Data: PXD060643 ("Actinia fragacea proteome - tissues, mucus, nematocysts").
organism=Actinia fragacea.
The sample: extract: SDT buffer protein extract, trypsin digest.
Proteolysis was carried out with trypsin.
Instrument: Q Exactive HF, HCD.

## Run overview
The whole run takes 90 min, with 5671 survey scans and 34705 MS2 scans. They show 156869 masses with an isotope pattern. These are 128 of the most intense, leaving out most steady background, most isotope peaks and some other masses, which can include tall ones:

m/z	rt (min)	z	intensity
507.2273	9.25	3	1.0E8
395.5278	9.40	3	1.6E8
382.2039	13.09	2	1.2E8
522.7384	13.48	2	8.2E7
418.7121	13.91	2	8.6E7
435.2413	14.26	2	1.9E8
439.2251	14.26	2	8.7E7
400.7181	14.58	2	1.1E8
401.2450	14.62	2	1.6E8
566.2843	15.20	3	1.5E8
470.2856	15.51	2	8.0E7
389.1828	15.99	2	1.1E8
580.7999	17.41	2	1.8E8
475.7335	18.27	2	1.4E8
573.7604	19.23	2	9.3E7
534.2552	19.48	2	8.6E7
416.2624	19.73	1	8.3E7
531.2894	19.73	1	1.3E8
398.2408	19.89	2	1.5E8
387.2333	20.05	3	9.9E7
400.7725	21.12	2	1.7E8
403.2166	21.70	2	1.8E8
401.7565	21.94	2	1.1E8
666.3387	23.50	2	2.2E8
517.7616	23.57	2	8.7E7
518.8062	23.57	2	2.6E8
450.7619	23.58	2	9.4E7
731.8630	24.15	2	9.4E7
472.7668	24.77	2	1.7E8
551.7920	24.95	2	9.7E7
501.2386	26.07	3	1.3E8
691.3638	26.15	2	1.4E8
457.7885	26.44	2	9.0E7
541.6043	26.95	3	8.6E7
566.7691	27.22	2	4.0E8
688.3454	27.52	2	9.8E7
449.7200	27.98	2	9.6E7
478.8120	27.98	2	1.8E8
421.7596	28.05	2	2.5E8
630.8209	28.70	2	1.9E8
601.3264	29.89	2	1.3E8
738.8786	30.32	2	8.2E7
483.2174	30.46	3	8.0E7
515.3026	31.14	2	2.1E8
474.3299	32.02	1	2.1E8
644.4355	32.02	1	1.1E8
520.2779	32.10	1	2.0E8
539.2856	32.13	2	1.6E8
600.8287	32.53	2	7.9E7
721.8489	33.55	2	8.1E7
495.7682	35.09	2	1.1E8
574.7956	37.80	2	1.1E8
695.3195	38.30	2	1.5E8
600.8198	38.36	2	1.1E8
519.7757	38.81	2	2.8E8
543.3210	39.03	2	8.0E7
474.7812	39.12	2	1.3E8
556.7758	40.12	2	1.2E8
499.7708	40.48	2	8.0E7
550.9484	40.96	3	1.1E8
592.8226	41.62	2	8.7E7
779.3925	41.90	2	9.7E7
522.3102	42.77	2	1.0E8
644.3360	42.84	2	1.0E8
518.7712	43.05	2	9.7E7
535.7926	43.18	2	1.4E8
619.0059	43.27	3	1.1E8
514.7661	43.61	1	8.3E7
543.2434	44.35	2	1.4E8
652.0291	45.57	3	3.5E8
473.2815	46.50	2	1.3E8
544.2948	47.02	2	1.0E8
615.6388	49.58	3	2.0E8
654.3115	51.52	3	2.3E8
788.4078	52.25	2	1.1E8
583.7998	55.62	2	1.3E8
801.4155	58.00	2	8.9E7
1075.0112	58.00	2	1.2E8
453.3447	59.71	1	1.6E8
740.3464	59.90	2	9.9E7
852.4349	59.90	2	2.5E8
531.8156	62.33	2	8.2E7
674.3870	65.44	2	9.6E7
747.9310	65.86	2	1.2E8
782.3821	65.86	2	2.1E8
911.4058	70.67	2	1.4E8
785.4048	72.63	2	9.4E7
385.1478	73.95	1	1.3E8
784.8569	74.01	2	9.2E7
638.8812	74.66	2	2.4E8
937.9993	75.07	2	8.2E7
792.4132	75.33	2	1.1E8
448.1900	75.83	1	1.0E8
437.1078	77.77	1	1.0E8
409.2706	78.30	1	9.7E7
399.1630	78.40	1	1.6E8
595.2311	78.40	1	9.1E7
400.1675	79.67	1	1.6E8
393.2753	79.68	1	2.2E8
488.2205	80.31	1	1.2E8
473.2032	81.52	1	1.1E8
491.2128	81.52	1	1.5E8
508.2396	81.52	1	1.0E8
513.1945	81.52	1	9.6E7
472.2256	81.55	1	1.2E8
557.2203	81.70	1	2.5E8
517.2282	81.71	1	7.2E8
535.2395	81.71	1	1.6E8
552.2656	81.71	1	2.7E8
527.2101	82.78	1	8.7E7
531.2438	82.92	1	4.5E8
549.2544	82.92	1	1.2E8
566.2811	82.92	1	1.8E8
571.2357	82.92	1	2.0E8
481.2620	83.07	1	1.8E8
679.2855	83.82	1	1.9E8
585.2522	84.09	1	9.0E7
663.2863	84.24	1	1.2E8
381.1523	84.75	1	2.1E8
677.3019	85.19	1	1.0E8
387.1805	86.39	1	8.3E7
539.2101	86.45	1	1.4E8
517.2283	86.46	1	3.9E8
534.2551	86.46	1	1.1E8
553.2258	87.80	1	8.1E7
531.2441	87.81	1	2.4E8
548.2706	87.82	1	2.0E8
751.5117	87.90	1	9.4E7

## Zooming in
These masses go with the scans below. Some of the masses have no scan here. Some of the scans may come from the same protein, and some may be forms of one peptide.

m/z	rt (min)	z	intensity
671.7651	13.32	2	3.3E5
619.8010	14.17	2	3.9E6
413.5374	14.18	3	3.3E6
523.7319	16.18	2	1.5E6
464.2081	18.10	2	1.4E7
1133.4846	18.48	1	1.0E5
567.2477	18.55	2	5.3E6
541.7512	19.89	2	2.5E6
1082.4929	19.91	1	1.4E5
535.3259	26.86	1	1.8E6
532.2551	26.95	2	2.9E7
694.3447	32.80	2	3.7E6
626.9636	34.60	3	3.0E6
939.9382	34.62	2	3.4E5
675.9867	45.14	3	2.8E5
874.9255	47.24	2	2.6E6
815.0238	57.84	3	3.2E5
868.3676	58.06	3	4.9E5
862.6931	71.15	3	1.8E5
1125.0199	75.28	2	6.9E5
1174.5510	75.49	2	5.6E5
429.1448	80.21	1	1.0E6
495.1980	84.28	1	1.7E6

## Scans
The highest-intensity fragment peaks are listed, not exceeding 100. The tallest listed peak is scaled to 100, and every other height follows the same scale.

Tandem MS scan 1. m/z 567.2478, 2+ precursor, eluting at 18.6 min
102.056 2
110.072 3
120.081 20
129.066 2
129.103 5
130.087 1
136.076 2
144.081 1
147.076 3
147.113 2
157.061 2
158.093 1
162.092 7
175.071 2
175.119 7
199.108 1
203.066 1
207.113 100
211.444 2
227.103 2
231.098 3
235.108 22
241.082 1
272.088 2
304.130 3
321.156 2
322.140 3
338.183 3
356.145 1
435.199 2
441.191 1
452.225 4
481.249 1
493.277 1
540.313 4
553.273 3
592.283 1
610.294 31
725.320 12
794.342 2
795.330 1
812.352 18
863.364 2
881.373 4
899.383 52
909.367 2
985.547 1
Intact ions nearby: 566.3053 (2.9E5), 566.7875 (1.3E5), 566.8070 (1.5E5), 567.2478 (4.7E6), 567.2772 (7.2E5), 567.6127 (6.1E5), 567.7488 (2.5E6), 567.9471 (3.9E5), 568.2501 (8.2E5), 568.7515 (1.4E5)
Peptide matches: {"SFSSDGTNYR": 0.99}
Annotation: 120.08 -> imm. F; 136.08 -> imm. Y; 147.08 -> int. SS-CO; 157.06 -> int. SS-H2O; 158.09 -> y1-NH3; 175.07 -> int. SS; 175.12 -> y1; 203.07 -> int. SD; 207.11 -> a2; 235.11 -> b2; 304.13 -> b3-H2O; 321.16 -> y2-NH3; 322.14 -> b3; 338.18 -> y2; 435.20 -> y3-NH3; 441.19 -> y8-H2O^2; 452.23 -> y3; 553.27 -> y4; 592.28 -> y5-H2O; 610.29 -> y5; 725.32 -> y6; 794.34 -> y7-H2O; 795.33 -> y7-NH3; 812.35 -> y7; 881.37 -> y8-H2O; 899.38 -> y8

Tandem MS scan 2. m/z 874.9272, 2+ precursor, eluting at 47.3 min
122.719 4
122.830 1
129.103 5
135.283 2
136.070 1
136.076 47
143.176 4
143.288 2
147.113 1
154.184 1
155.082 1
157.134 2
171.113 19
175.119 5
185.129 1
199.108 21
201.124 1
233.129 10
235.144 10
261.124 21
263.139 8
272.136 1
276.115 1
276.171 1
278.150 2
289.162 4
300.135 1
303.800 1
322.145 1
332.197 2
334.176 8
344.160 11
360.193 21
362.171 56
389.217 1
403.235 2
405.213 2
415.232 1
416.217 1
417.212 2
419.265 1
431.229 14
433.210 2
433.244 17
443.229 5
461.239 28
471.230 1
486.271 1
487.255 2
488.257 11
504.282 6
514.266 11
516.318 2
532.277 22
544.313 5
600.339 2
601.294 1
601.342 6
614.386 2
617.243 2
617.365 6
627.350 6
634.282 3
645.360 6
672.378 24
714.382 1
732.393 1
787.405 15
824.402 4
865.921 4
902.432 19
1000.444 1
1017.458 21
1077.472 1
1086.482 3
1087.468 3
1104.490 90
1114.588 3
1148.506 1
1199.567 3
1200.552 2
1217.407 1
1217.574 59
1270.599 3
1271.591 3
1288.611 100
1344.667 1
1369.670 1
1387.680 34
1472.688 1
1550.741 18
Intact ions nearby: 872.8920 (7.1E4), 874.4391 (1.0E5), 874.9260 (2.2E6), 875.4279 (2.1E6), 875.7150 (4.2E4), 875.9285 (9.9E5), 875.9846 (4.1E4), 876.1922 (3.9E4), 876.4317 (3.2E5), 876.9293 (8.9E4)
Peptide matches: {"TPYVALSDDDALQANR": 0.99}
Annotation: 136.08 -> imm. Y; 157.13 -> int. AL-CO; 171.11 -> a2; 175.12 -> y1; 185.13 -> int. AL; 199.11 -> b2; 201.12 -> int. LS; 233.13 -> int. PY-CO; 235.14 -> int. YV-CO; 261.12 -> int. PY; 263.14 -> int. YV; 272.14 -> y2-NH3; 289.16 -> y2; 334.18 -> a3; 344.16 -> b3-H2O; 360.19 -> int. PYV; 362.17 -> b3; 431.23 -> int. PYVA; 433.24 -> a4; 443.23 -> b4-H2O; 461.24 -> b4; 471.23 -> y4-NH3; 488.26 -> y4; 504.28 -> a5; 514.27 -> b5-H2O; 532.28 -> b5; 544.31 -> int. PYVAL; 601.34 -> y5; 617.37 -> a6; 627.35 -> b6-H2O; 645.36 -> b6; 672.38 -> y6; 714.38 -> b7-H2O; 732.39 -> b7; 787.41 -> y7; 824.40 -> y15^2; 865.92 -> precursor-H2O^2; 902.43 -> y8; 1017.46 -> y9; 1077.47 -> b10; 1086.48 -> y10-H2O; 1087.47 -> y10-NH3; 1104.49 -> y10; 1148.51 -> b11; 1199.57 -> y11-H2O; 1200.55 -> y11-NH3; 1217.57 -> y11; 1270.60 -> y12-H2O; 1271.59 -> y12-NH3; 1288.61 -> y12; 1369.67 -> y13-H2O; 1387.68 -> y13; 1550.74 -> y14

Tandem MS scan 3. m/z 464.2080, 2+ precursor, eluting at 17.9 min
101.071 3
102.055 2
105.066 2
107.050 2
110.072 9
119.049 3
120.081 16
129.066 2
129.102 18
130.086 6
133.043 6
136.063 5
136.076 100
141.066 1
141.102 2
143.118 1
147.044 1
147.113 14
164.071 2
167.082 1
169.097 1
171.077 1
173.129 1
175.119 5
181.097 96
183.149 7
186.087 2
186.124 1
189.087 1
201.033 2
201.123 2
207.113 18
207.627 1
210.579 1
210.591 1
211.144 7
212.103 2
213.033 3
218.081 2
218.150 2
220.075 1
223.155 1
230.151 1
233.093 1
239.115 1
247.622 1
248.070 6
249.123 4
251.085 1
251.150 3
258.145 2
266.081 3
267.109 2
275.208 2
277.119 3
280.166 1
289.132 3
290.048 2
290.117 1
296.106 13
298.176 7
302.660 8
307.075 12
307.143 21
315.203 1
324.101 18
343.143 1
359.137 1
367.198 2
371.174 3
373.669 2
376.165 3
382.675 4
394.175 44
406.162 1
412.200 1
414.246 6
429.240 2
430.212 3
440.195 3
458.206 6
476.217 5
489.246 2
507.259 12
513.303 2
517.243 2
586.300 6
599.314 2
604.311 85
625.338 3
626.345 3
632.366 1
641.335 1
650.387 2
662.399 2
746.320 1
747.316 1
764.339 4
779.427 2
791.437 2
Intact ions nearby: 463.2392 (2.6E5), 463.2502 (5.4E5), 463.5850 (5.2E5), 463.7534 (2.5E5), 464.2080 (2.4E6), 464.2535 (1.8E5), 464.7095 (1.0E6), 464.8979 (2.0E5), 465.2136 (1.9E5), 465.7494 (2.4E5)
Peptide matches: {"YC[Carbamidomethyl]PLSC[Carbamidomethyl]K": 0.99}
Annotation: 129.10 -> y1-H2O; 130.09 -> y1-NH3; 133.04 -> imm. C(cam); 136.08 -> imm. Y; 147.11 -> y1; 173.13 -> int. LS-CO; 183.15 -> int. PL-CO; 201.12 -> int. LS; 211.14 -> int. PL; 220.08 -> int. SC[Carbamidomethyl]-CO; 248.07 -> int. SC[Carbamidomethyl]; 280.17 -> int. PLS-H2O; 289.13 -> y2-H2O; 290.12 -> y2-NH3; 296.11 -> a2; 298.18 -> int. PLS; 302.66 -> y5^2; 307.14 -> y2; 324.10 -> b2; 371.17 -> int. C[Carbamidomethyl]PL; 373.67 -> y6-H2O^2; 376.17 -> y3-H2O; 382.68 -> y6^2; 394.18 -> y3; 458.21 -> int. C[Carbamidomethyl]PLS; 489.25 -> y4-H2O; 507.26 -> y4; 586.30 -> y5-H2O; 604.31 -> y5; 747.32 -> y6-NH3; 764.34 -> y6

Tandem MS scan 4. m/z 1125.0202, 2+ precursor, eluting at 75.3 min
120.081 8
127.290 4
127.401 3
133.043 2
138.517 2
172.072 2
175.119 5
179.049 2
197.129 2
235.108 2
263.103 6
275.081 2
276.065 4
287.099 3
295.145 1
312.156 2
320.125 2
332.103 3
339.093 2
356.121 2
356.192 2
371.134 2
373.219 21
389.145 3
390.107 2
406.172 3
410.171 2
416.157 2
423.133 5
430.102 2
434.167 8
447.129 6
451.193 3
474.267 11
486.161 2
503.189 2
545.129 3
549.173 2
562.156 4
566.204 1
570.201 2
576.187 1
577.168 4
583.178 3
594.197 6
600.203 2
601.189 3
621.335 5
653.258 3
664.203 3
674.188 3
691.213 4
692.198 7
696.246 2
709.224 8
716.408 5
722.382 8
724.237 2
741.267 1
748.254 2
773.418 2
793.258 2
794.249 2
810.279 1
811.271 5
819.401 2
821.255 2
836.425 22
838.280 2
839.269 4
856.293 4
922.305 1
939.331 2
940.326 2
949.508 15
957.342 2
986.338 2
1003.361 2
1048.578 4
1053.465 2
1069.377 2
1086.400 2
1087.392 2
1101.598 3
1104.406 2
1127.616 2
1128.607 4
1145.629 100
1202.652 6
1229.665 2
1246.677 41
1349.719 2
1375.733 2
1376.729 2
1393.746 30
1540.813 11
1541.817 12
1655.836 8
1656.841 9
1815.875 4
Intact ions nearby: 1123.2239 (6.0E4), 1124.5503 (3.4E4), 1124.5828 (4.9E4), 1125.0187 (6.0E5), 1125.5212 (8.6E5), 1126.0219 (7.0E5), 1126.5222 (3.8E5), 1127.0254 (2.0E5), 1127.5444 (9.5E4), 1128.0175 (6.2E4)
Peptide matches: {"FDGNC[Carbamidomethyl]DFFTPVINTFTPTR": 0.99}
Annotation: 120.08 -> imm. F; 133.04 -> imm. C(cam); 172.07 -> int. GN; 175.12 -> y1; 197.13 -> int. PV; 235.11 -> a2; 263.10 -> b2; 275.08 -> int. NC[Carbamidomethyl]; 276.07 -> int. C[Carbamidomethyl]D; 287.10 -> int. DGN; 295.15 -> int. FF; 320.13 -> b3; 332.10 -> int. GNC[Carbamidomethyl]; 356.19 -> y3-NH3; 373.22 -> y3; 390.11 -> int. NC[Carbamidomethyl]D; 406.17 -> a4; 410.17 -> int. DFF; 416.16 -> b4-H2O; 423.13 -> int. C[Carbamidomethyl]DF; 434.17 -> b4; 447.13 -> int. DGNC[Carbamidomethyl]; 474.27 -> y4; 566.20 -> a5; 570.20 -> int. C[Carbamidomethyl]DFF; 576.19 -> b5-H2O; 577.17 -> b5-NH3; 594.20 -> b5; 621.34 -> y5; 691.21 -> b6-H2O; 692.20 -> b6-NH3; 709.22 -> b6; 722.38 -> y6; 819.40 -> y7-NH3; 836.43 -> y7; 838.28 -> b7-H2O; 839.27 -> b7-NH3; 856.29 -> b7; 949.51 -> y8; 986.34 -> b8-NH3; 1003.36 -> b8; 1048.58 -> y9; 1086.40 -> b9-H2O; 1104.41 -> b9; 1127.62 -> y10-H2O; 1128.61 -> y10-NH3; 1145.63 -> y10; 1246.68 -> y11; 1375.73 -> y12-H2O; 1376.73 -> y12-NH3; 1393.75 -> y12; 1540.81 -> y13; 1541.82 -> y13+i; 1655.84 -> y14; 1656.84 -> y14+i; 1815.88 -> y15

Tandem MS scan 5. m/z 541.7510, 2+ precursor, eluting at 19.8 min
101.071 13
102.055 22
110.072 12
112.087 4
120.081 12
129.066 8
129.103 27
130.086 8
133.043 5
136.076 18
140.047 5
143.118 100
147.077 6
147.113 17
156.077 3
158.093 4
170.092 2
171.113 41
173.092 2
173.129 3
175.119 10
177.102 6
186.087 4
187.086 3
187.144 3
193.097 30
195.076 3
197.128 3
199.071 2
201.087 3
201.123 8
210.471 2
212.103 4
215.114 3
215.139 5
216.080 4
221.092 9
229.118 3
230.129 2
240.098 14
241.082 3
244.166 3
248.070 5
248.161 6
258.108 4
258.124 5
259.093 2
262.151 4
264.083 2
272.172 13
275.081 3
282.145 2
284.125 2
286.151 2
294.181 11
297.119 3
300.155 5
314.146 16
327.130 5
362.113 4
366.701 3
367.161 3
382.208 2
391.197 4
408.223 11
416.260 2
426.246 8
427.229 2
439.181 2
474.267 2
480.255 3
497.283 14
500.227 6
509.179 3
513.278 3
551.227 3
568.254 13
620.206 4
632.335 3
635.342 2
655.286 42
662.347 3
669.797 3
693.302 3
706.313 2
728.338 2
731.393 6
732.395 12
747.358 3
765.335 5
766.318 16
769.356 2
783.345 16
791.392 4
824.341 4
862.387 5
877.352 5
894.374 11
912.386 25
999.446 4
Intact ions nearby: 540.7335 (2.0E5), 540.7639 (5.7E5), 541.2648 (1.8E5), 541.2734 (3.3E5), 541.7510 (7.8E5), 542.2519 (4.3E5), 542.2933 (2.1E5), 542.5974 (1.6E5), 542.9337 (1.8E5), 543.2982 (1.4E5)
Peptide matches: {"GLEQSC[Carbamidomethyl]NFK": 0.99}
Annotation: 101.07 -> imm. Q; 102.06 -> imm. E; 120.08 -> imm. F; 129.10 -> y1-H2O; 130.09 -> y1-NH3; 133.04 -> imm. C(cam); 143.12 -> a2; 147.11 -> y1; 171.11 -> b2; 240.10 -> int. EQ-H2O; 248.07 -> int. SC[Carbamidomethyl]; 258.11 -> int. EQ; 275.08 -> int. C[Carbamidomethyl]N; 282.15 -> b3-H2O; 294.18 -> y2; 300.16 -> b3; 362.11 -> int. SC[Carbamidomethyl]N; 391.20 -> y3-NH3; 408.22 -> y3; 509.18 -> int. SC[Carbamidomethyl]NF; 551.23 -> y4-NH3; 568.25 -> y4; 655.29 -> y5; 765.34 -> y6-H2O; 766.32 -> y6-NH3; 783.35 -> y6; 894.37 -> y7-H2O; 912.39 -> y7

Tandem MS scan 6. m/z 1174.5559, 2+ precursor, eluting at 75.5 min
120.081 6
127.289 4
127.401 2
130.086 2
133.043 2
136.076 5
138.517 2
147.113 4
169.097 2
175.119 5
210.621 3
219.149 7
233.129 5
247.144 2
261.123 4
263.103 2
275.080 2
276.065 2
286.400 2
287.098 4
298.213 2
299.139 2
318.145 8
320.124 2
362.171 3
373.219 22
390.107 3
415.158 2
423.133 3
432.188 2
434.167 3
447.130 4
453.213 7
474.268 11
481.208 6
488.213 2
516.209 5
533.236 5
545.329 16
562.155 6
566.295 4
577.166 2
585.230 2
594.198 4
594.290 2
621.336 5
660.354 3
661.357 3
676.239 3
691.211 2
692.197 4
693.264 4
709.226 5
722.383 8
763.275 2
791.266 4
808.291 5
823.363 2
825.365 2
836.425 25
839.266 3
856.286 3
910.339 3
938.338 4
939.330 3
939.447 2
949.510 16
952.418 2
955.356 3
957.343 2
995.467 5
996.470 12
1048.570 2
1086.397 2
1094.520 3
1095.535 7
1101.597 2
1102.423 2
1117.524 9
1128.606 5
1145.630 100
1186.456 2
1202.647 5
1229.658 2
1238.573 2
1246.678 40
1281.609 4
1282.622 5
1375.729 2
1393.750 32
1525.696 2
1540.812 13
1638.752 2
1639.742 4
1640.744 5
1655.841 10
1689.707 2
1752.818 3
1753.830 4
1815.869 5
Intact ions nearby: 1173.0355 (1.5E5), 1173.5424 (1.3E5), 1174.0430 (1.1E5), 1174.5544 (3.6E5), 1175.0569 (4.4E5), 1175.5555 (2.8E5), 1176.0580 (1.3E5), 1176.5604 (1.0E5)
Against scan 4, the neutral mass is about 99.07 Da heavier. The peaks in common include that scan's y8, y9, y10, y11, y12, y13, y14 and y15. Moved by the same mass: that scan's b2 to 362.17 (b3 here), b4 to 533.24 (b5 here), b5 to 693.26 (b6 here), b6 to 808.29 (b7 here), b7 to 955.36 (b8 here).
Peptide matches: {"VFDGNC[Carbamidomethyl]DFFTPVINTFTPTR": 0.99}
Annotation: 120.08 -> imm. F; 133.04 -> imm. C(cam); 175.12 -> y1; 219.15 -> a2; 247.14 -> b2; 263.10 -> int. FD; 275.08 -> int. NC[Carbamidomethyl]; 276.07 -> int. C[Carbamidomethyl]D; 287.10 -> int. DGN; 320.12 -> int. FDG; 362.17 -> b3; 373.22 -> y3; 390.11 -> int. NC[Carbamidomethyl]D; 423.13 -> int. C[Carbamidomethyl]DF; 434.17 -> int. FDGN; 447.13 -> int. DGNC[Carbamidomethyl]; 474.27 -> y4; 516.21 -> b5-NH3; 533.24 -> b5; 621.34 -> y5; 676.24 -> b6-NH3; 693.26 -> b6; 722.38 -> y6; 791.27 -> b7-NH3; 808.29 -> b7; 836.43 -> y7; 938.34 -> b8-NH3; 949.51 -> y8; 955.36 -> b8; 1048.57 -> y9; 1102.42 -> b9; 1128.61 -> y10-NH3; 1145.63 -> y10; 1186.46 -> b10-NH3; 1229.66 -> y11-NH3; 1246.68 -> y11; 1375.73 -> y12-H2O; 1393.75 -> y12; 1540.81 -> y13; 1655.84 -> y14; 1815.87 -> y15

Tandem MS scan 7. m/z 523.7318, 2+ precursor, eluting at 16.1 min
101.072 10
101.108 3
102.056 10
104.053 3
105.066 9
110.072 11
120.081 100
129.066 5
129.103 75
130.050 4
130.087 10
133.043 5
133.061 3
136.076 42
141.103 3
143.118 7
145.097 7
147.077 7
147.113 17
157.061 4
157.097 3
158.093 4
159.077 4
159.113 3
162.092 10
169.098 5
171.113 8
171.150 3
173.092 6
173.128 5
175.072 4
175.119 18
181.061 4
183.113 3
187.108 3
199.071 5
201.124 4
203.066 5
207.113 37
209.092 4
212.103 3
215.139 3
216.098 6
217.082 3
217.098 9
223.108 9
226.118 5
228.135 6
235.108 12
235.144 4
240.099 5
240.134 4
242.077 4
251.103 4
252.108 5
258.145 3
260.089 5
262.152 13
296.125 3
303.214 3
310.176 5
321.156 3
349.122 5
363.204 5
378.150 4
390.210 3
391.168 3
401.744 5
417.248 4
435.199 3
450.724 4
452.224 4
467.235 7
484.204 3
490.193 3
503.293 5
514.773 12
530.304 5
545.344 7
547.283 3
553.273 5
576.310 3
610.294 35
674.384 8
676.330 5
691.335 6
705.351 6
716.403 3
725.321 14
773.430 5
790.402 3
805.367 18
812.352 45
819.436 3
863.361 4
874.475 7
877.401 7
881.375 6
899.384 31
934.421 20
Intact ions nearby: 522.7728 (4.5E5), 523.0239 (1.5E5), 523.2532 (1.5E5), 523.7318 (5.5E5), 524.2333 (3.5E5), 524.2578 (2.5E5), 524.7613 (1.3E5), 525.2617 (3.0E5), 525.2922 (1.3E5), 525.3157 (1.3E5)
Relative to scan 1, the neutral mass is about 87.03 Da lighter. Recurring here: that scan's y1, y3, y4, y5, y6, y7 and y8. Shifted by that mass: scan 1's b3 to 235.11 (b2 here).
Peptide matches: {"FSSDGTNYR": 0.99}
Annotation: 120.08 -> imm. F; 136.08 -> imm. Y; 147.08 -> int. SS-CO; 157.06 -> int. SS-H2O; 158.09 -> y1-NH3; 159.08 -> int. GT; 175.07 -> int. SS; 175.12 -> y1; 203.07 -> int. SD; 207.11 -> a2; 216.10 -> int. TN; 217.10 -> b2-H2O; 235.11 -> b2; 242.08 -> int. SDG-H2O; 260.09 -> int. SDG; 321.16 -> y2-NH3; 435.20 -> y3-NH3; 452.22 -> y3; 553.27 -> y4; 610.29 -> y5; 725.32 -> y6; 812.35 -> y7; 881.38 -> y8-H2O; 899.38 -> y8

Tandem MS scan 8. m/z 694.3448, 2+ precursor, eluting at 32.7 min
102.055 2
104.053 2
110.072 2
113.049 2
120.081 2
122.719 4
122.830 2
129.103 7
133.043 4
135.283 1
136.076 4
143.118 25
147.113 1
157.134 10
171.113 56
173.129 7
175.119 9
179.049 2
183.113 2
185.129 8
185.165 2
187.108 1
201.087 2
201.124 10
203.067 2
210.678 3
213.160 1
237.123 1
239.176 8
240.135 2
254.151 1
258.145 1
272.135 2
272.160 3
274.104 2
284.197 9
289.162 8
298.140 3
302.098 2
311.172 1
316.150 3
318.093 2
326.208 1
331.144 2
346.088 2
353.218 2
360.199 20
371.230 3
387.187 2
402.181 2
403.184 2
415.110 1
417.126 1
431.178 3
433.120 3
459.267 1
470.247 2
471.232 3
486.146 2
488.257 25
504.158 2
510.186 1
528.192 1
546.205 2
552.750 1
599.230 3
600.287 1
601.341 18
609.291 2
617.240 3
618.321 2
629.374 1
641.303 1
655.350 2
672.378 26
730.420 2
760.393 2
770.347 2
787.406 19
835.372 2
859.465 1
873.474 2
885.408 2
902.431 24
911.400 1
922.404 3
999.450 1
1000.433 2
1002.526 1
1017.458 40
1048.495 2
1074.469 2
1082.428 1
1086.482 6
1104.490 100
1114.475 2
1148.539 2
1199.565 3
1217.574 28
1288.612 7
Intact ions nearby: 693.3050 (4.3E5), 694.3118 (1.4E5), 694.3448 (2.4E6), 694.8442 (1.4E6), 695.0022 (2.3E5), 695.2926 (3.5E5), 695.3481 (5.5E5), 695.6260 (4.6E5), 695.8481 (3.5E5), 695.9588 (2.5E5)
Compared with scan 2, the neutral mass is about 361.16 Da lighter. Recurring here: that scan's y5, y6, y7, y8, y9, y10, y11 and y12. Moved by the same mass: scan 2's b5 to 171.11 (b2 here), b6 to 284.20 (b3 here), b7 to 371.23 (b4 here).
Peptide matches: {"VALSDDDALQANR": 0.99}
Annotation: 143.12 -> a2; 157.13 -> int. AL-CO; 171.11 -> b2; 173.13 -> int. LS-CO; 175.12 -> y1; 183.11 -> int. LS-H2O; 185.13 -> int. AL; 201.12 -> int. LS; 203.07 -> int. SD; 254.15 -> int. ALS-H2O; 272.14 -> y2-NH3; 272.16 -> int. ALS; 284.20 -> b3; 289.16 -> y2; 298.14 -> int. LSD-H2O; 302.10 -> int. DDA; 316.15 -> int. LSD; 318.09 -> int. SDD; 346.09 -> int. DDD; 353.22 -> b4-H2O; 360.20 -> y3; 371.23 -> b4; 387.19 -> int. ALSD; 417.13 -> int. DDDA; 431.18 -> int. LSDD; 433.12 -> int. SDDD; 470.25 -> y4-H2O; 471.23 -> y4-NH3; 488.26 -> y4; 552.75 -> y10^2; 600.29 -> y11-H2O^2; 601.34 -> y5; 609.29 -> y11^2; 655.35 -> y6-NH3; 672.38 -> y6; 787.41 -> y7; 885.41 -> y8-NH3; 902.43 -> y8; 999.45 -> y9-H2O; 1000.43 -> y9-NH3; 1017.46 -> y9; 1086.48 -> y10-H2O; 1104.49 -> y10; 1199.57 -> y11-H2O; 1217.57 -> y11; 1288.61 -> y12

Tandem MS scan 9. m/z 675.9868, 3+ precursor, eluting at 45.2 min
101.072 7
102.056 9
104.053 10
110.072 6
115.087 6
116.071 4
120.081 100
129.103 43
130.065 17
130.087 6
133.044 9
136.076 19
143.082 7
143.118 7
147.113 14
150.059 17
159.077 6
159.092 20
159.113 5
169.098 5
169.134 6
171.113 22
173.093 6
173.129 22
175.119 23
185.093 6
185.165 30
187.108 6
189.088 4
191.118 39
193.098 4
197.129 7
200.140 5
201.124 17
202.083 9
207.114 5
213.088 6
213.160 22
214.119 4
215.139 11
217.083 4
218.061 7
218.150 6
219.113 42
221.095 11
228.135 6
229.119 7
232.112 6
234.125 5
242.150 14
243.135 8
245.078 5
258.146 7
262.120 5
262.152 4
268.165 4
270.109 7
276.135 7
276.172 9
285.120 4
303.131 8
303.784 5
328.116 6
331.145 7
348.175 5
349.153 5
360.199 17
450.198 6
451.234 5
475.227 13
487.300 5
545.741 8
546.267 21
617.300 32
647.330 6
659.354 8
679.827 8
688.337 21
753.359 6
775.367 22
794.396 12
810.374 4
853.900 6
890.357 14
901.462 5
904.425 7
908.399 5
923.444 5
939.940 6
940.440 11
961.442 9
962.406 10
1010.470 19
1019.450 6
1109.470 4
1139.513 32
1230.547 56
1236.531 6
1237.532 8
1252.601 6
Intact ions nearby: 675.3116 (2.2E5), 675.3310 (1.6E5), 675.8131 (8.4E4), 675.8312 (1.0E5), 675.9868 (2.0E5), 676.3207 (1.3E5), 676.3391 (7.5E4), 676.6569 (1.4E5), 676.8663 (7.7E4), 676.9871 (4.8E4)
Peptide matches: {"FATSNFKPGDWSAAADNAR": 0.99}
Annotation: 120.08 -> imm. F; 159.09 -> imm. W; 175.12 -> y1; 191.12 -> a2; 214.12 -> int. AAA; 219.11 -> b2; 270.11 -> int. PGD; 285.12 -> int. TSN-H2O; 303.13 -> int. TSN; 349.15 -> int. SNF; 360.20 -> y3; 450.20 -> int. TSNF; 475.23 -> y4; 546.27 -> y5; 617.30 -> y6; 679.83 -> y13^2; 688.34 -> y7; 753.36 -> y14^2; 775.37 -> y8; 810.37 -> y15^2; 853.90 -> y16^2; 904.43 -> y17^2; 939.94 -> y18^2; 940.44 -> y18^2+i; 961.44 -> y9; 1230.55 -> y12

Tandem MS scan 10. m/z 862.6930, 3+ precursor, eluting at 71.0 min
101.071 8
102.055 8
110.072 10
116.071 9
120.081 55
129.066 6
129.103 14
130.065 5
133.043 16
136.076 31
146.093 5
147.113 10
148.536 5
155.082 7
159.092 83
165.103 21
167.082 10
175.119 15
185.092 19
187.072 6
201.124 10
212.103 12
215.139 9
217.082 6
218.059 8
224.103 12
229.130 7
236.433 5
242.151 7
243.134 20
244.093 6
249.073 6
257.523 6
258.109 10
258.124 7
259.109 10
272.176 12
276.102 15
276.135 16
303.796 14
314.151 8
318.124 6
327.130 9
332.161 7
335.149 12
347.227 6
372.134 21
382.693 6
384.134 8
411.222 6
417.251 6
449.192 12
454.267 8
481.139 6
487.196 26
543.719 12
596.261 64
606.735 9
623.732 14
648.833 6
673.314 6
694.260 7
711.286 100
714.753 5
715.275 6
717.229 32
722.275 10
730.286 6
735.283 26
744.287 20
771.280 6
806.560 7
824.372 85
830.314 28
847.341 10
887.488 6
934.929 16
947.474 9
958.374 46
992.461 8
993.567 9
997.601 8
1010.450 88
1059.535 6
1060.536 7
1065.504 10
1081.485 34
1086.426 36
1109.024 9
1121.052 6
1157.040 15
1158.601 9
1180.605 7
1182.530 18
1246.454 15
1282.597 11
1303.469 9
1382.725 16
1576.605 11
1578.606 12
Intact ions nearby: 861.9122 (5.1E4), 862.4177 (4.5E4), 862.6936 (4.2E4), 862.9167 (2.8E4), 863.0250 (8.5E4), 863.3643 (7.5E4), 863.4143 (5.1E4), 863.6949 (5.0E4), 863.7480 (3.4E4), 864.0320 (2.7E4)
Peptide matches: {"C[Pyro-carbamidomethyl]SDYAHLQQC[Carbamidomethyl]GTTAWIDFNC[Carbamidomethyl]R": 0.65}
Annotation: 101.07 -> imm. Q; 110.07 -> imm. H; 120.08 -> imm. F; 133.04 -> imm. C(cam); 136.08 -> imm. Y; 159.09 -> imm. W; 175.12 -> y1; 218.06 -> int. C[Carbamidomethyl]G; 242.15 -> int. LQ; 258.12 -> int. AW; 318.12 -> y2-NH3; 335.15 -> y2; 449.19 -> y3; 487.20 -> int. DYAH; 543.72 -> b9^2; 596.26 -> y4; 623.73 -> b10^2; 694.26 -> y5-NH3; 711.29 -> y5; 717.23 -> b6; 744.29 -> b13-H2O^2; 824.37 -> y6; 830.31 -> b7; 958.37 -> b8; 1010.45 -> y7; 1081.49 -> y8; 1086.43 -> b9; 1182.53 -> y9; 1246.45 -> b10; 1303.47 -> b11; 1576.61 -> b14

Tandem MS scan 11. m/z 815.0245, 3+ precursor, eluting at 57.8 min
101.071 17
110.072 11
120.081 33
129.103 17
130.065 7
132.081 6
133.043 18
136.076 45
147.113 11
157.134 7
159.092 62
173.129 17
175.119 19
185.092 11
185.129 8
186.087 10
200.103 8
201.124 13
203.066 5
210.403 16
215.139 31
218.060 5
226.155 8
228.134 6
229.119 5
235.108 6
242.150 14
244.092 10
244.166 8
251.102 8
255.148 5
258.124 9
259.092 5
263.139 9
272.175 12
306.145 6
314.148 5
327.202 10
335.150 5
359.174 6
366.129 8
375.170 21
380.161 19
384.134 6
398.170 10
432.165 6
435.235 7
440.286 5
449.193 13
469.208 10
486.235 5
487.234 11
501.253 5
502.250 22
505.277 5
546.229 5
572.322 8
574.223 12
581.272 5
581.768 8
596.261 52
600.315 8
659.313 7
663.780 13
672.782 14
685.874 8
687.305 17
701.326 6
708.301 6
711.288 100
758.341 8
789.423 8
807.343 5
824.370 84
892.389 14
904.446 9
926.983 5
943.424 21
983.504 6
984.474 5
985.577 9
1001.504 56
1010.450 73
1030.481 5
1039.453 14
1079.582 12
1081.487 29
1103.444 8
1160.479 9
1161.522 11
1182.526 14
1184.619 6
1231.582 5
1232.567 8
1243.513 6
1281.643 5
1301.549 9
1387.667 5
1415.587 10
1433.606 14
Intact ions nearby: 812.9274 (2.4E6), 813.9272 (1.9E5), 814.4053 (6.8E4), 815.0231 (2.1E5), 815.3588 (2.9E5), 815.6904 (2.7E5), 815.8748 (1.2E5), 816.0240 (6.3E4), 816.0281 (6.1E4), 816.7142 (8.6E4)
Peptide matches: {"SDYAHLQQC[Carbamidomethyl]GTTAWIDFNC[Carbamidomethyl]R": 0.99}
Annotation: 101.07 -> imm. Q; 110.07 -> imm. H; 120.08 -> imm. F; 133.04 -> imm. C(cam); 136.08 -> imm. Y; 159.09 -> imm. W; 175.12 -> y1; 201.12 -> int. ID-CO; 203.07 -> b2; 218.06 -> int. C[Carbamidomethyl]G; 229.12 -> int. ID; 235.11 -> int. YA; 242.15 -> int. LQ; 258.12 -> int. AW; 335.15 -> y2; 359.17 -> int. TAW; 366.13 -> b3; 432.17 -> y3-NH3; 449.19 -> y3; 486.24 -> int. AWID; 546.23 -> a5; 574.22 -> b5; 596.26 -> y4; 659.31 -> a6; 672.78 -> b12-H2O^2; 687.31 -> b6; 708.30 -> b13-H2O^2; 711.29 -> y5; 807.34 -> y6-NH3; 824.37 -> y6; 943.42 -> b8; 1010.45 -> y7; 1081.49 -> y8; 1103.44 -> b9; 1160.48 -> b10; 1182.53 -> y9; 1243.51 -> b11-H2O; 1415.59 -> b13-H2O; 1433.61 -> b13

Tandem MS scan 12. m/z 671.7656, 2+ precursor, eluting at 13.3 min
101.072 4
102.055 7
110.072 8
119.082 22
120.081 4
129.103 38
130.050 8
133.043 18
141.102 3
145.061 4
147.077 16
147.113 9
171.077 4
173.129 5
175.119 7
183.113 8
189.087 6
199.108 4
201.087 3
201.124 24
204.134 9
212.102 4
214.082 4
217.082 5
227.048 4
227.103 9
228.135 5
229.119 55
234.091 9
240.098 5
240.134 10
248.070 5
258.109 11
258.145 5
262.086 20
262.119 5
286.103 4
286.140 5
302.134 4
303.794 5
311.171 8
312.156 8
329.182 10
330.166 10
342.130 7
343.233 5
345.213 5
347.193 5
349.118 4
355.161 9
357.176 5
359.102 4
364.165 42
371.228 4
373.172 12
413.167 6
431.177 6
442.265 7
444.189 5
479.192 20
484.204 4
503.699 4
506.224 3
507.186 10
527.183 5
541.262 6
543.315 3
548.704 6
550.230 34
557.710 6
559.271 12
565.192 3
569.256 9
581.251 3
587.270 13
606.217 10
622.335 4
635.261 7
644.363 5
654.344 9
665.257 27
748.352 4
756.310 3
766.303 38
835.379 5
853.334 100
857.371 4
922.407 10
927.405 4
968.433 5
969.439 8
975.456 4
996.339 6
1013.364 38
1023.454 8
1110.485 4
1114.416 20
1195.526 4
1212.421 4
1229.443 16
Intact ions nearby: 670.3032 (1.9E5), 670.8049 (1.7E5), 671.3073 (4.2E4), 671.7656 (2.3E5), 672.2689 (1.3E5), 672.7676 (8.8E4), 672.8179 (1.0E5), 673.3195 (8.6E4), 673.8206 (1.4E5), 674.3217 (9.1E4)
Peptide matches: {"LDTC[Carbamidomethyl]STDADC[Carbamidomethyl]GK": 0.99}
Annotation: 129.10 -> y1-H2O; 133.04 -> imm. C(cam); 147.11 -> y1; 171.08 -> int. ST-H2O; 189.09 -> int. ST; 201.12 -> a2; 204.13 -> y2; 217.08 -> int. DT; 229.12 -> b2; 234.09 -> int. TC[Carbamidomethyl]-CO; 248.07 -> int. C[Carbamidomethyl]S; 262.09 -> int. TC[Carbamidomethyl]; 312.16 -> b3-H2O; 330.17 -> b3; 349.12 -> int. TC[Carbamidomethyl]S; 364.17 -> y3; 479.19 -> y4; 507.19 -> y9^2; 548.70 -> y10-H2O^2; 550.23 -> y5; 557.71 -> y10^2; 606.22 -> y11-H2O^2; 665.26 -> y6; 766.30 -> y7; 853.33 -> y8; 996.34 -> y9-NH3; 1013.36 -> y9; 1114.42 -> y10; 1212.42 -> y11-NH3; 1229.44 -> y11

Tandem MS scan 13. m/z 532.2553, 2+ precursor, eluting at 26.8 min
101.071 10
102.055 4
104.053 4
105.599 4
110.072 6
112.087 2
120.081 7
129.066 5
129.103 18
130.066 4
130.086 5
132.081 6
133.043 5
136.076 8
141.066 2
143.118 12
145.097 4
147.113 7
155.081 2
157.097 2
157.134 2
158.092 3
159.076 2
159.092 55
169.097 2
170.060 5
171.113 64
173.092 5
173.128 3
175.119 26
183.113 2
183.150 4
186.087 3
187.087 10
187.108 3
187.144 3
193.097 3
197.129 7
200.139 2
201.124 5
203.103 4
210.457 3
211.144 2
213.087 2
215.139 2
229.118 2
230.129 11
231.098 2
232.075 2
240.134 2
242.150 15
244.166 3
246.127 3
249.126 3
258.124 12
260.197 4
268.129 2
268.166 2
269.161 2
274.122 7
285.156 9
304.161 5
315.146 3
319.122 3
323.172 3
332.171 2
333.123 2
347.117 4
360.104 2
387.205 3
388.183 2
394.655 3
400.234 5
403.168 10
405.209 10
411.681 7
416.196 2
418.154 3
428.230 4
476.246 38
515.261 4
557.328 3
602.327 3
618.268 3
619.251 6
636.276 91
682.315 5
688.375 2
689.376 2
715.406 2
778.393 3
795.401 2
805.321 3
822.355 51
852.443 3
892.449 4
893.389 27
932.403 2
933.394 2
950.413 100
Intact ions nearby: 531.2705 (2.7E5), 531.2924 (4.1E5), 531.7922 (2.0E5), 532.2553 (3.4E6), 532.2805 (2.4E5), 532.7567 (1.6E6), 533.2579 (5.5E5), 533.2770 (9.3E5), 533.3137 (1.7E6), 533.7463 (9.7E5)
Peptide matches: {"IGAWC[Carbamidomethyl]ATER": 0.99}
Annotation: 101.07 -> int. GA-CO; 102.06 -> imm. E; 112.09 -> imm. R-NH3; 129.07 -> int. GA; 133.04 -> imm. C(cam); 143.12 -> a2; 145.10 -> int. AT-CO; 155.08 -> int. AT-H2O; 158.09 -> y1-NH3; 159.09 -> imm. W; 171.11 -> b2; 173.09 -> int. AT; 175.12 -> y1; 203.10 -> int. TE-CO; 213.09 -> int. TE-H2O; 230.13 -> int. AW-CO; 231.10 -> int. TE; 232.08 -> int. C[Carbamidomethyl]A; 242.15 -> b3; 258.12 -> int. AW; 304.16 -> y2; 315.15 -> int. GAW; 319.12 -> int. WC[Carbamidomethyl]-CO; 333.12 -> int. C[Carbamidomethyl]AT; 347.12 -> int. WC[Carbamidomethyl]; 388.18 -> y3-NH3; 400.23 -> a4; 403.17 -> y6-NH3^2; 405.21 -> y3; 411.68 -> y6^2; 418.15 -> int. AWC[Carbamidomethyl]; 428.23 -> b4; 476.25 -> y4; 618.27 -> y5-H2O; 619.25 -> y5-NH3; 636.28 -> y5; 822.36 -> y6; 893.39 -> y7; 932.40 -> y8-H2O; 933.39 -> y8-NH3; 950.41 -> y8

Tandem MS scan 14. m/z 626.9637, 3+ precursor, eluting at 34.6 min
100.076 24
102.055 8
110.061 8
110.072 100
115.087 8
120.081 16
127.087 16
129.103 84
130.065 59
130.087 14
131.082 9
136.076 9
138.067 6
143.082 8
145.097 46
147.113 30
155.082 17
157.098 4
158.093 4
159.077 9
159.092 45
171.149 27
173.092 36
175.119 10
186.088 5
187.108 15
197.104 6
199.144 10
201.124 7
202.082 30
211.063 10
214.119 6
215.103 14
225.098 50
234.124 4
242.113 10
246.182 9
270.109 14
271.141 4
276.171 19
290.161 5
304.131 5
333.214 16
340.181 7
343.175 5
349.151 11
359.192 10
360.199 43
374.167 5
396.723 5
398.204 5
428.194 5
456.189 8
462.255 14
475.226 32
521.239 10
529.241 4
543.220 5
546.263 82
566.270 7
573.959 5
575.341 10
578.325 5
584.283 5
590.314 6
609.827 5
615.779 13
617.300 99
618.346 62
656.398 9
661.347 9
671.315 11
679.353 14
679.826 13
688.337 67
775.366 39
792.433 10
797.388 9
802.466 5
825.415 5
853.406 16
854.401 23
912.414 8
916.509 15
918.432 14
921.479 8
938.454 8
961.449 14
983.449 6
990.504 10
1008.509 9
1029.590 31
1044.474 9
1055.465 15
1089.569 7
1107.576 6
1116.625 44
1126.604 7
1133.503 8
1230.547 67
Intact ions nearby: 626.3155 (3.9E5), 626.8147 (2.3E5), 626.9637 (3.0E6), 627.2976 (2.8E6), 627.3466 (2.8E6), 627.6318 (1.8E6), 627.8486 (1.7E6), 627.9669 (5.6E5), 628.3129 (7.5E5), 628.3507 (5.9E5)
Relative to scan 9, this peptide measures about 147.07 Da lighter. Shared peaks include scan 9's y4, y5, y6, y7, y8, y9, y12 and y13^2.
Peptide matches: {"ATSNFKPGDWSAAADNAR": 0.99}
Annotation: 120.08 -> imm. F; 145.10 -> a2; 155.08 -> b2-H2O; 158.09 -> y1-NH3; 159.09 -> imm. W; 173.09 -> b2; 175.12 -> y1; 214.12 -> int. AAA; 242.11 -> b3-H2O; 270.11 -> int. PGD; 343.18 -> y3-NH3; 349.15 -> int. SNF; 360.20 -> y3; 374.17 -> b4; 398.20 -> int. KPGD; 456.19 -> int. PGDW; 475.23 -> y4; 521.24 -> b5; 529.24 -> y5-NH3; 543.22 -> int. PGDWS; 546.26 -> y5; 615.78 -> y12^2; 617.30 -> y6; 671.32 -> y7-NH3; 679.83 -> y13^2; 688.34 -> y7; 775.37 -> y8; 918.43 -> b9; 961.45 -> y9; 1133.50 -> y11; 1230.55 -> y12

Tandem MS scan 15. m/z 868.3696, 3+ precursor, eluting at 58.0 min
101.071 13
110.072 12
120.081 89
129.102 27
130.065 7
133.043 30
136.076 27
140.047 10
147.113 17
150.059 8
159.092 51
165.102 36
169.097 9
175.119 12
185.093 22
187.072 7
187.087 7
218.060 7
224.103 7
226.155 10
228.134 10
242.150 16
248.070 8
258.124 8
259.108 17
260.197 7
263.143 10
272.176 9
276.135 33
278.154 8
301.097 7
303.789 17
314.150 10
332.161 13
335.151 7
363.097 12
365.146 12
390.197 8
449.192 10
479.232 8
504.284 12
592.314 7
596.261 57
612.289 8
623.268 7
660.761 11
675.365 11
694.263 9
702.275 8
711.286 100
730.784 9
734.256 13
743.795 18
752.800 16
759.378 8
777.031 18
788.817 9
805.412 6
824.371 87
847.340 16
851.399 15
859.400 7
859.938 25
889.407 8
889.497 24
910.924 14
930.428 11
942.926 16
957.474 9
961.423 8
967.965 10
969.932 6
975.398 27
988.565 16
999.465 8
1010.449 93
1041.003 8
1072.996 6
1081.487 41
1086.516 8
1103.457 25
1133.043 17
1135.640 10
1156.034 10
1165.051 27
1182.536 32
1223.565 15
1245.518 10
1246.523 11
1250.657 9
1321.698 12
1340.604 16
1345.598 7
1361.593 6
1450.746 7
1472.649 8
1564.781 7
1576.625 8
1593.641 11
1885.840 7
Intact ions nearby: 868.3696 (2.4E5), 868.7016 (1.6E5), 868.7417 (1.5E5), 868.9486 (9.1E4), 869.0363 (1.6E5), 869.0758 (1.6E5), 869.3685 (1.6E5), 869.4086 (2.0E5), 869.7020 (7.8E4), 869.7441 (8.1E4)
Relative to scan 11, this peptide measures about 160.04 Da heavier. The peaks in common include that scan's y2, y3, y4, y5, y6, y7, y8 and y9. Moved by the same mass: that scan's b2 to 363.10 (b3 here), b5 to 734.26 (b6 here), b6 to 847.34 (b7 here), b8 to 1103.46 (b9 here), b13 to 1593.64 (b14 here).
Peptide matches: {"C[Carbamidomethyl]SDYAHLQQC[Carbamidomethyl]GTTAWIDFNC[Carbamidomethyl]R": 0.99}
Annotation: 101.07 -> imm. Q; 110.07 -> imm. H; 120.08 -> imm. F; 133.04 -> a1; 136.08 -> imm. Y; 159.09 -> imm. W; 175.12 -> y1; 218.06 -> int. C[Carbamidomethyl]G; 242.15 -> int. LQ; 248.07 -> b2; 258.12 -> int. AW; 335.15 -> y2; 363.10 -> b3; 449.19 -> y3; 596.26 -> y4; 660.76 -> b11^2; 694.26 -> y5-NH3; 702.28 -> b12-H2O^2; 711.29 -> y5; 734.26 -> b6; 752.80 -> b13-H2O^2; 788.82 -> b14-NH3^2; 824.37 -> y6; 847.34 -> b7; 975.40 -> b8; 1010.45 -> y7; 1081.49 -> y8; 1103.46 -> b9; 1182.54 -> y9; 1340.60 -> y11; 1576.63 -> b14-NH3; 1593.64 -> b14

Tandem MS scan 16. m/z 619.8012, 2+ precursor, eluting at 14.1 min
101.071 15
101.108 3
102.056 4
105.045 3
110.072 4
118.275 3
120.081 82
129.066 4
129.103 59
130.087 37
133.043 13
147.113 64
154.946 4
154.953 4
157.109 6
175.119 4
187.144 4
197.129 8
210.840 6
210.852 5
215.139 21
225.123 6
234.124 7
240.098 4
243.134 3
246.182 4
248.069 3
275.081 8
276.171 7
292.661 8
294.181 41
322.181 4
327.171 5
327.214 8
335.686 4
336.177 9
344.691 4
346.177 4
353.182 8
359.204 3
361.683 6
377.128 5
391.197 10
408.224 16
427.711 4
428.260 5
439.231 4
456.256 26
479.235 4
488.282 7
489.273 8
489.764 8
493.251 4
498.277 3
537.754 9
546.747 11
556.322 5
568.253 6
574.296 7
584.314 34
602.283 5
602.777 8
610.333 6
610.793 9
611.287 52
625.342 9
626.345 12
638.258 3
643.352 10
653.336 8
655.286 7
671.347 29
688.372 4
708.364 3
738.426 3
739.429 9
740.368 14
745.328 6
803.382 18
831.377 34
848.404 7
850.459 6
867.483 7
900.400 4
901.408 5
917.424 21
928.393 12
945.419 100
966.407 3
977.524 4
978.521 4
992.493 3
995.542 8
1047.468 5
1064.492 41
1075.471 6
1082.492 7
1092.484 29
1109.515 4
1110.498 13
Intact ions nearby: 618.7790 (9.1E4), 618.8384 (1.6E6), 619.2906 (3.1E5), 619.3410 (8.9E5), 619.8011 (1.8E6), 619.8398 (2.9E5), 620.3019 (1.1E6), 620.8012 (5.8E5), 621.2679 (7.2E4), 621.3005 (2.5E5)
Relative to scan 5, the neutral mass is about 156.10 Da heavier. Recurring here: scan 5's y1, y2, y3, y4 and y5. Moved by the same mass: scan 5's b2 to 327.21 (b3 here), b3 to 456.26 (b4 here).
Peptide matches: {"RGLEQSC[Carbamidomethyl]NFK": 0.99}
Annotation: 101.07 -> imm. Q; 101.11 -> imm. K; 102.06 -> imm. E; 120.08 -> imm. F; 129.10 -> y1-H2O; 130.09 -> y1-NH3; 133.04 -> imm. C(cam); 147.11 -> y1; 215.14 -> int. LE-CO; 225.12 -> int. LE-H2O; 243.13 -> int. LE; 248.07 -> int. SC[Carbamidomethyl]; 275.08 -> int. C[Carbamidomethyl]N; 276.17 -> y2-H2O; 292.66 -> b5^2; 294.18 -> y2; 327.17 -> b6-H2O^2; 327.21 -> b3; 336.18 -> b6^2; 391.20 -> y3-NH3; 408.22 -> y3; 428.26 -> a4; 439.23 -> b4-NH3; 456.26 -> b4; 546.75 -> b9^2; 556.32 -> a5; 568.25 -> y4; 584.31 -> b5; 610.79 -> precursor-H2O^2; 611.29 -> precursor-NH3^2; 638.26 -> y5-NH3; 643.35 -> a6; 653.34 -> b6-H2O; 655.29 -> y5; 671.35 -> b6; 803.38 -> a7; 831.38 -> b7; 917.42 -> a8; 928.39 -> b8-NH3; 945.42 -> b8; 1064.49 -> a9; 1075.47 -> b9-NH3; 1082.49 -> y9; 1092.48 -> b9

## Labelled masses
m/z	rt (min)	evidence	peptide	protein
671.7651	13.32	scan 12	LDTC[Carbamidomethyl]STDADC[Carbamidomethyl]GK	Uncharacterized protein LOC116296195 (A0A6P8I5M2)
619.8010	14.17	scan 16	RGLEQSC[Carbamidomethyl]NFK	Uncharacterized protein LOC116296195 (A0A6P8I5M2)
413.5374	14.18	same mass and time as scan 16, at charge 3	RGLEQSC[Carbamidomethyl]NFK	Uncharacterized protein LOC116296195 (A0A6P8I5M2)
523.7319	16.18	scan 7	FSSDGTNYR	Metalloendopeptidase (A0A6P8IRY5)
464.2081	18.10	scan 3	YC[Carbamidomethyl]PLSC[Carbamidomethyl]K	Metalloendopeptidase (A0A6P8IRY5)
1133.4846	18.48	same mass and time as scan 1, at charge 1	SFSSDGTNYR	Metalloendopeptidase (A0A6P8IRY5)
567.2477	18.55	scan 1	SFSSDGTNYR	Metalloendopeptidase (A0A6P8IRY5)
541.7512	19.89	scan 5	GLEQSC[Carbamidomethyl]NFK	Uncharacterized protein LOC116296195 (A0A6P8I5M2)
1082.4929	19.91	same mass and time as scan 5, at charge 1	GLEQSC[Carbamidomethyl]NFK	Uncharacterized protein LOC116296195 (A0A6P8I5M2)
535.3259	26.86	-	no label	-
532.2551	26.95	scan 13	IGAWC[Carbamidomethyl]ATER	Metalloendopeptidase (A0A6P8IRY5)
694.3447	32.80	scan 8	VALSDDDALQANR	Metalloendopeptidase (A0A6P8IRY5)
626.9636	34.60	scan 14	ATSNFKPGDWSAAADNAR	Metalloendopeptidase (A0A6P8IRY5)
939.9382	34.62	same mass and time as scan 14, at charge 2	ATSNFKPGDWSAAADNAR	Metalloendopeptidase (A0A6P8IRY5)
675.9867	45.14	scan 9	FATSNFKPGDWSAAADNAR	Metalloendopeptidase (A0A6P8IRY5)
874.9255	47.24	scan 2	TPYVALSDDDALQANR	Metalloendopeptidase (A0A6P8IRY5)
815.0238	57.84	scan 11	SDYAHLQQC[Carbamidomethyl]GTTAWIDFNC[Carbamidomethyl]R	Metalloendopeptidase (A0A6P8IRY5)
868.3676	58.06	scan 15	C[Carbamidomethyl]SDYAHLQQC[Carbamidomethyl]GTTAWIDFNC[Carbamidomethyl]R	Metalloendopeptidase (A0A6P8IRY5)
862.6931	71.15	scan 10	C[Pyro-carbamidomethyl]SDYAHLQQC[Carbamidomethyl]GTTAWIDFNC[Carbamidomethyl]R (uncertain)	Metalloendopeptidase (A0A6P8IRY5), if the peptide is right
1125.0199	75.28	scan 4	FDGNC[Carbamidomethyl]DFFTPVINTFTPTR	Metalloendopeptidase (A0A6P8IRY5)
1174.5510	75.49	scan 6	VFDGNC[Carbamidomethyl]DFFTPVINTFTPTR	Metalloendopeptidase (A0A6P8IRY5)
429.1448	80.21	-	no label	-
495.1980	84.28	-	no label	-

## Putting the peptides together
- Scans 1, 2, 3, 4, 6, 7, 8, 9, 11, 13, 14 and 15: 12 peptides of Metalloendopeptidase (LOC116303691, A0A6P8IRY5, Actinia tenebrosa). These scans cover residues 242-257, 358-364, 395-415, 453-471, 483-491, 527-536 and 546-565 of its 590 residues. Scan 10 may belong here too.
- Scans 5, 12 and 16: 3 peptides of Uncharacterized protein LOC116296195 (LOC116296195, A0A6P8I5M2, Actinia tenebrosa). These scans cover residues 35-46 and 61-70 of its 101 residues.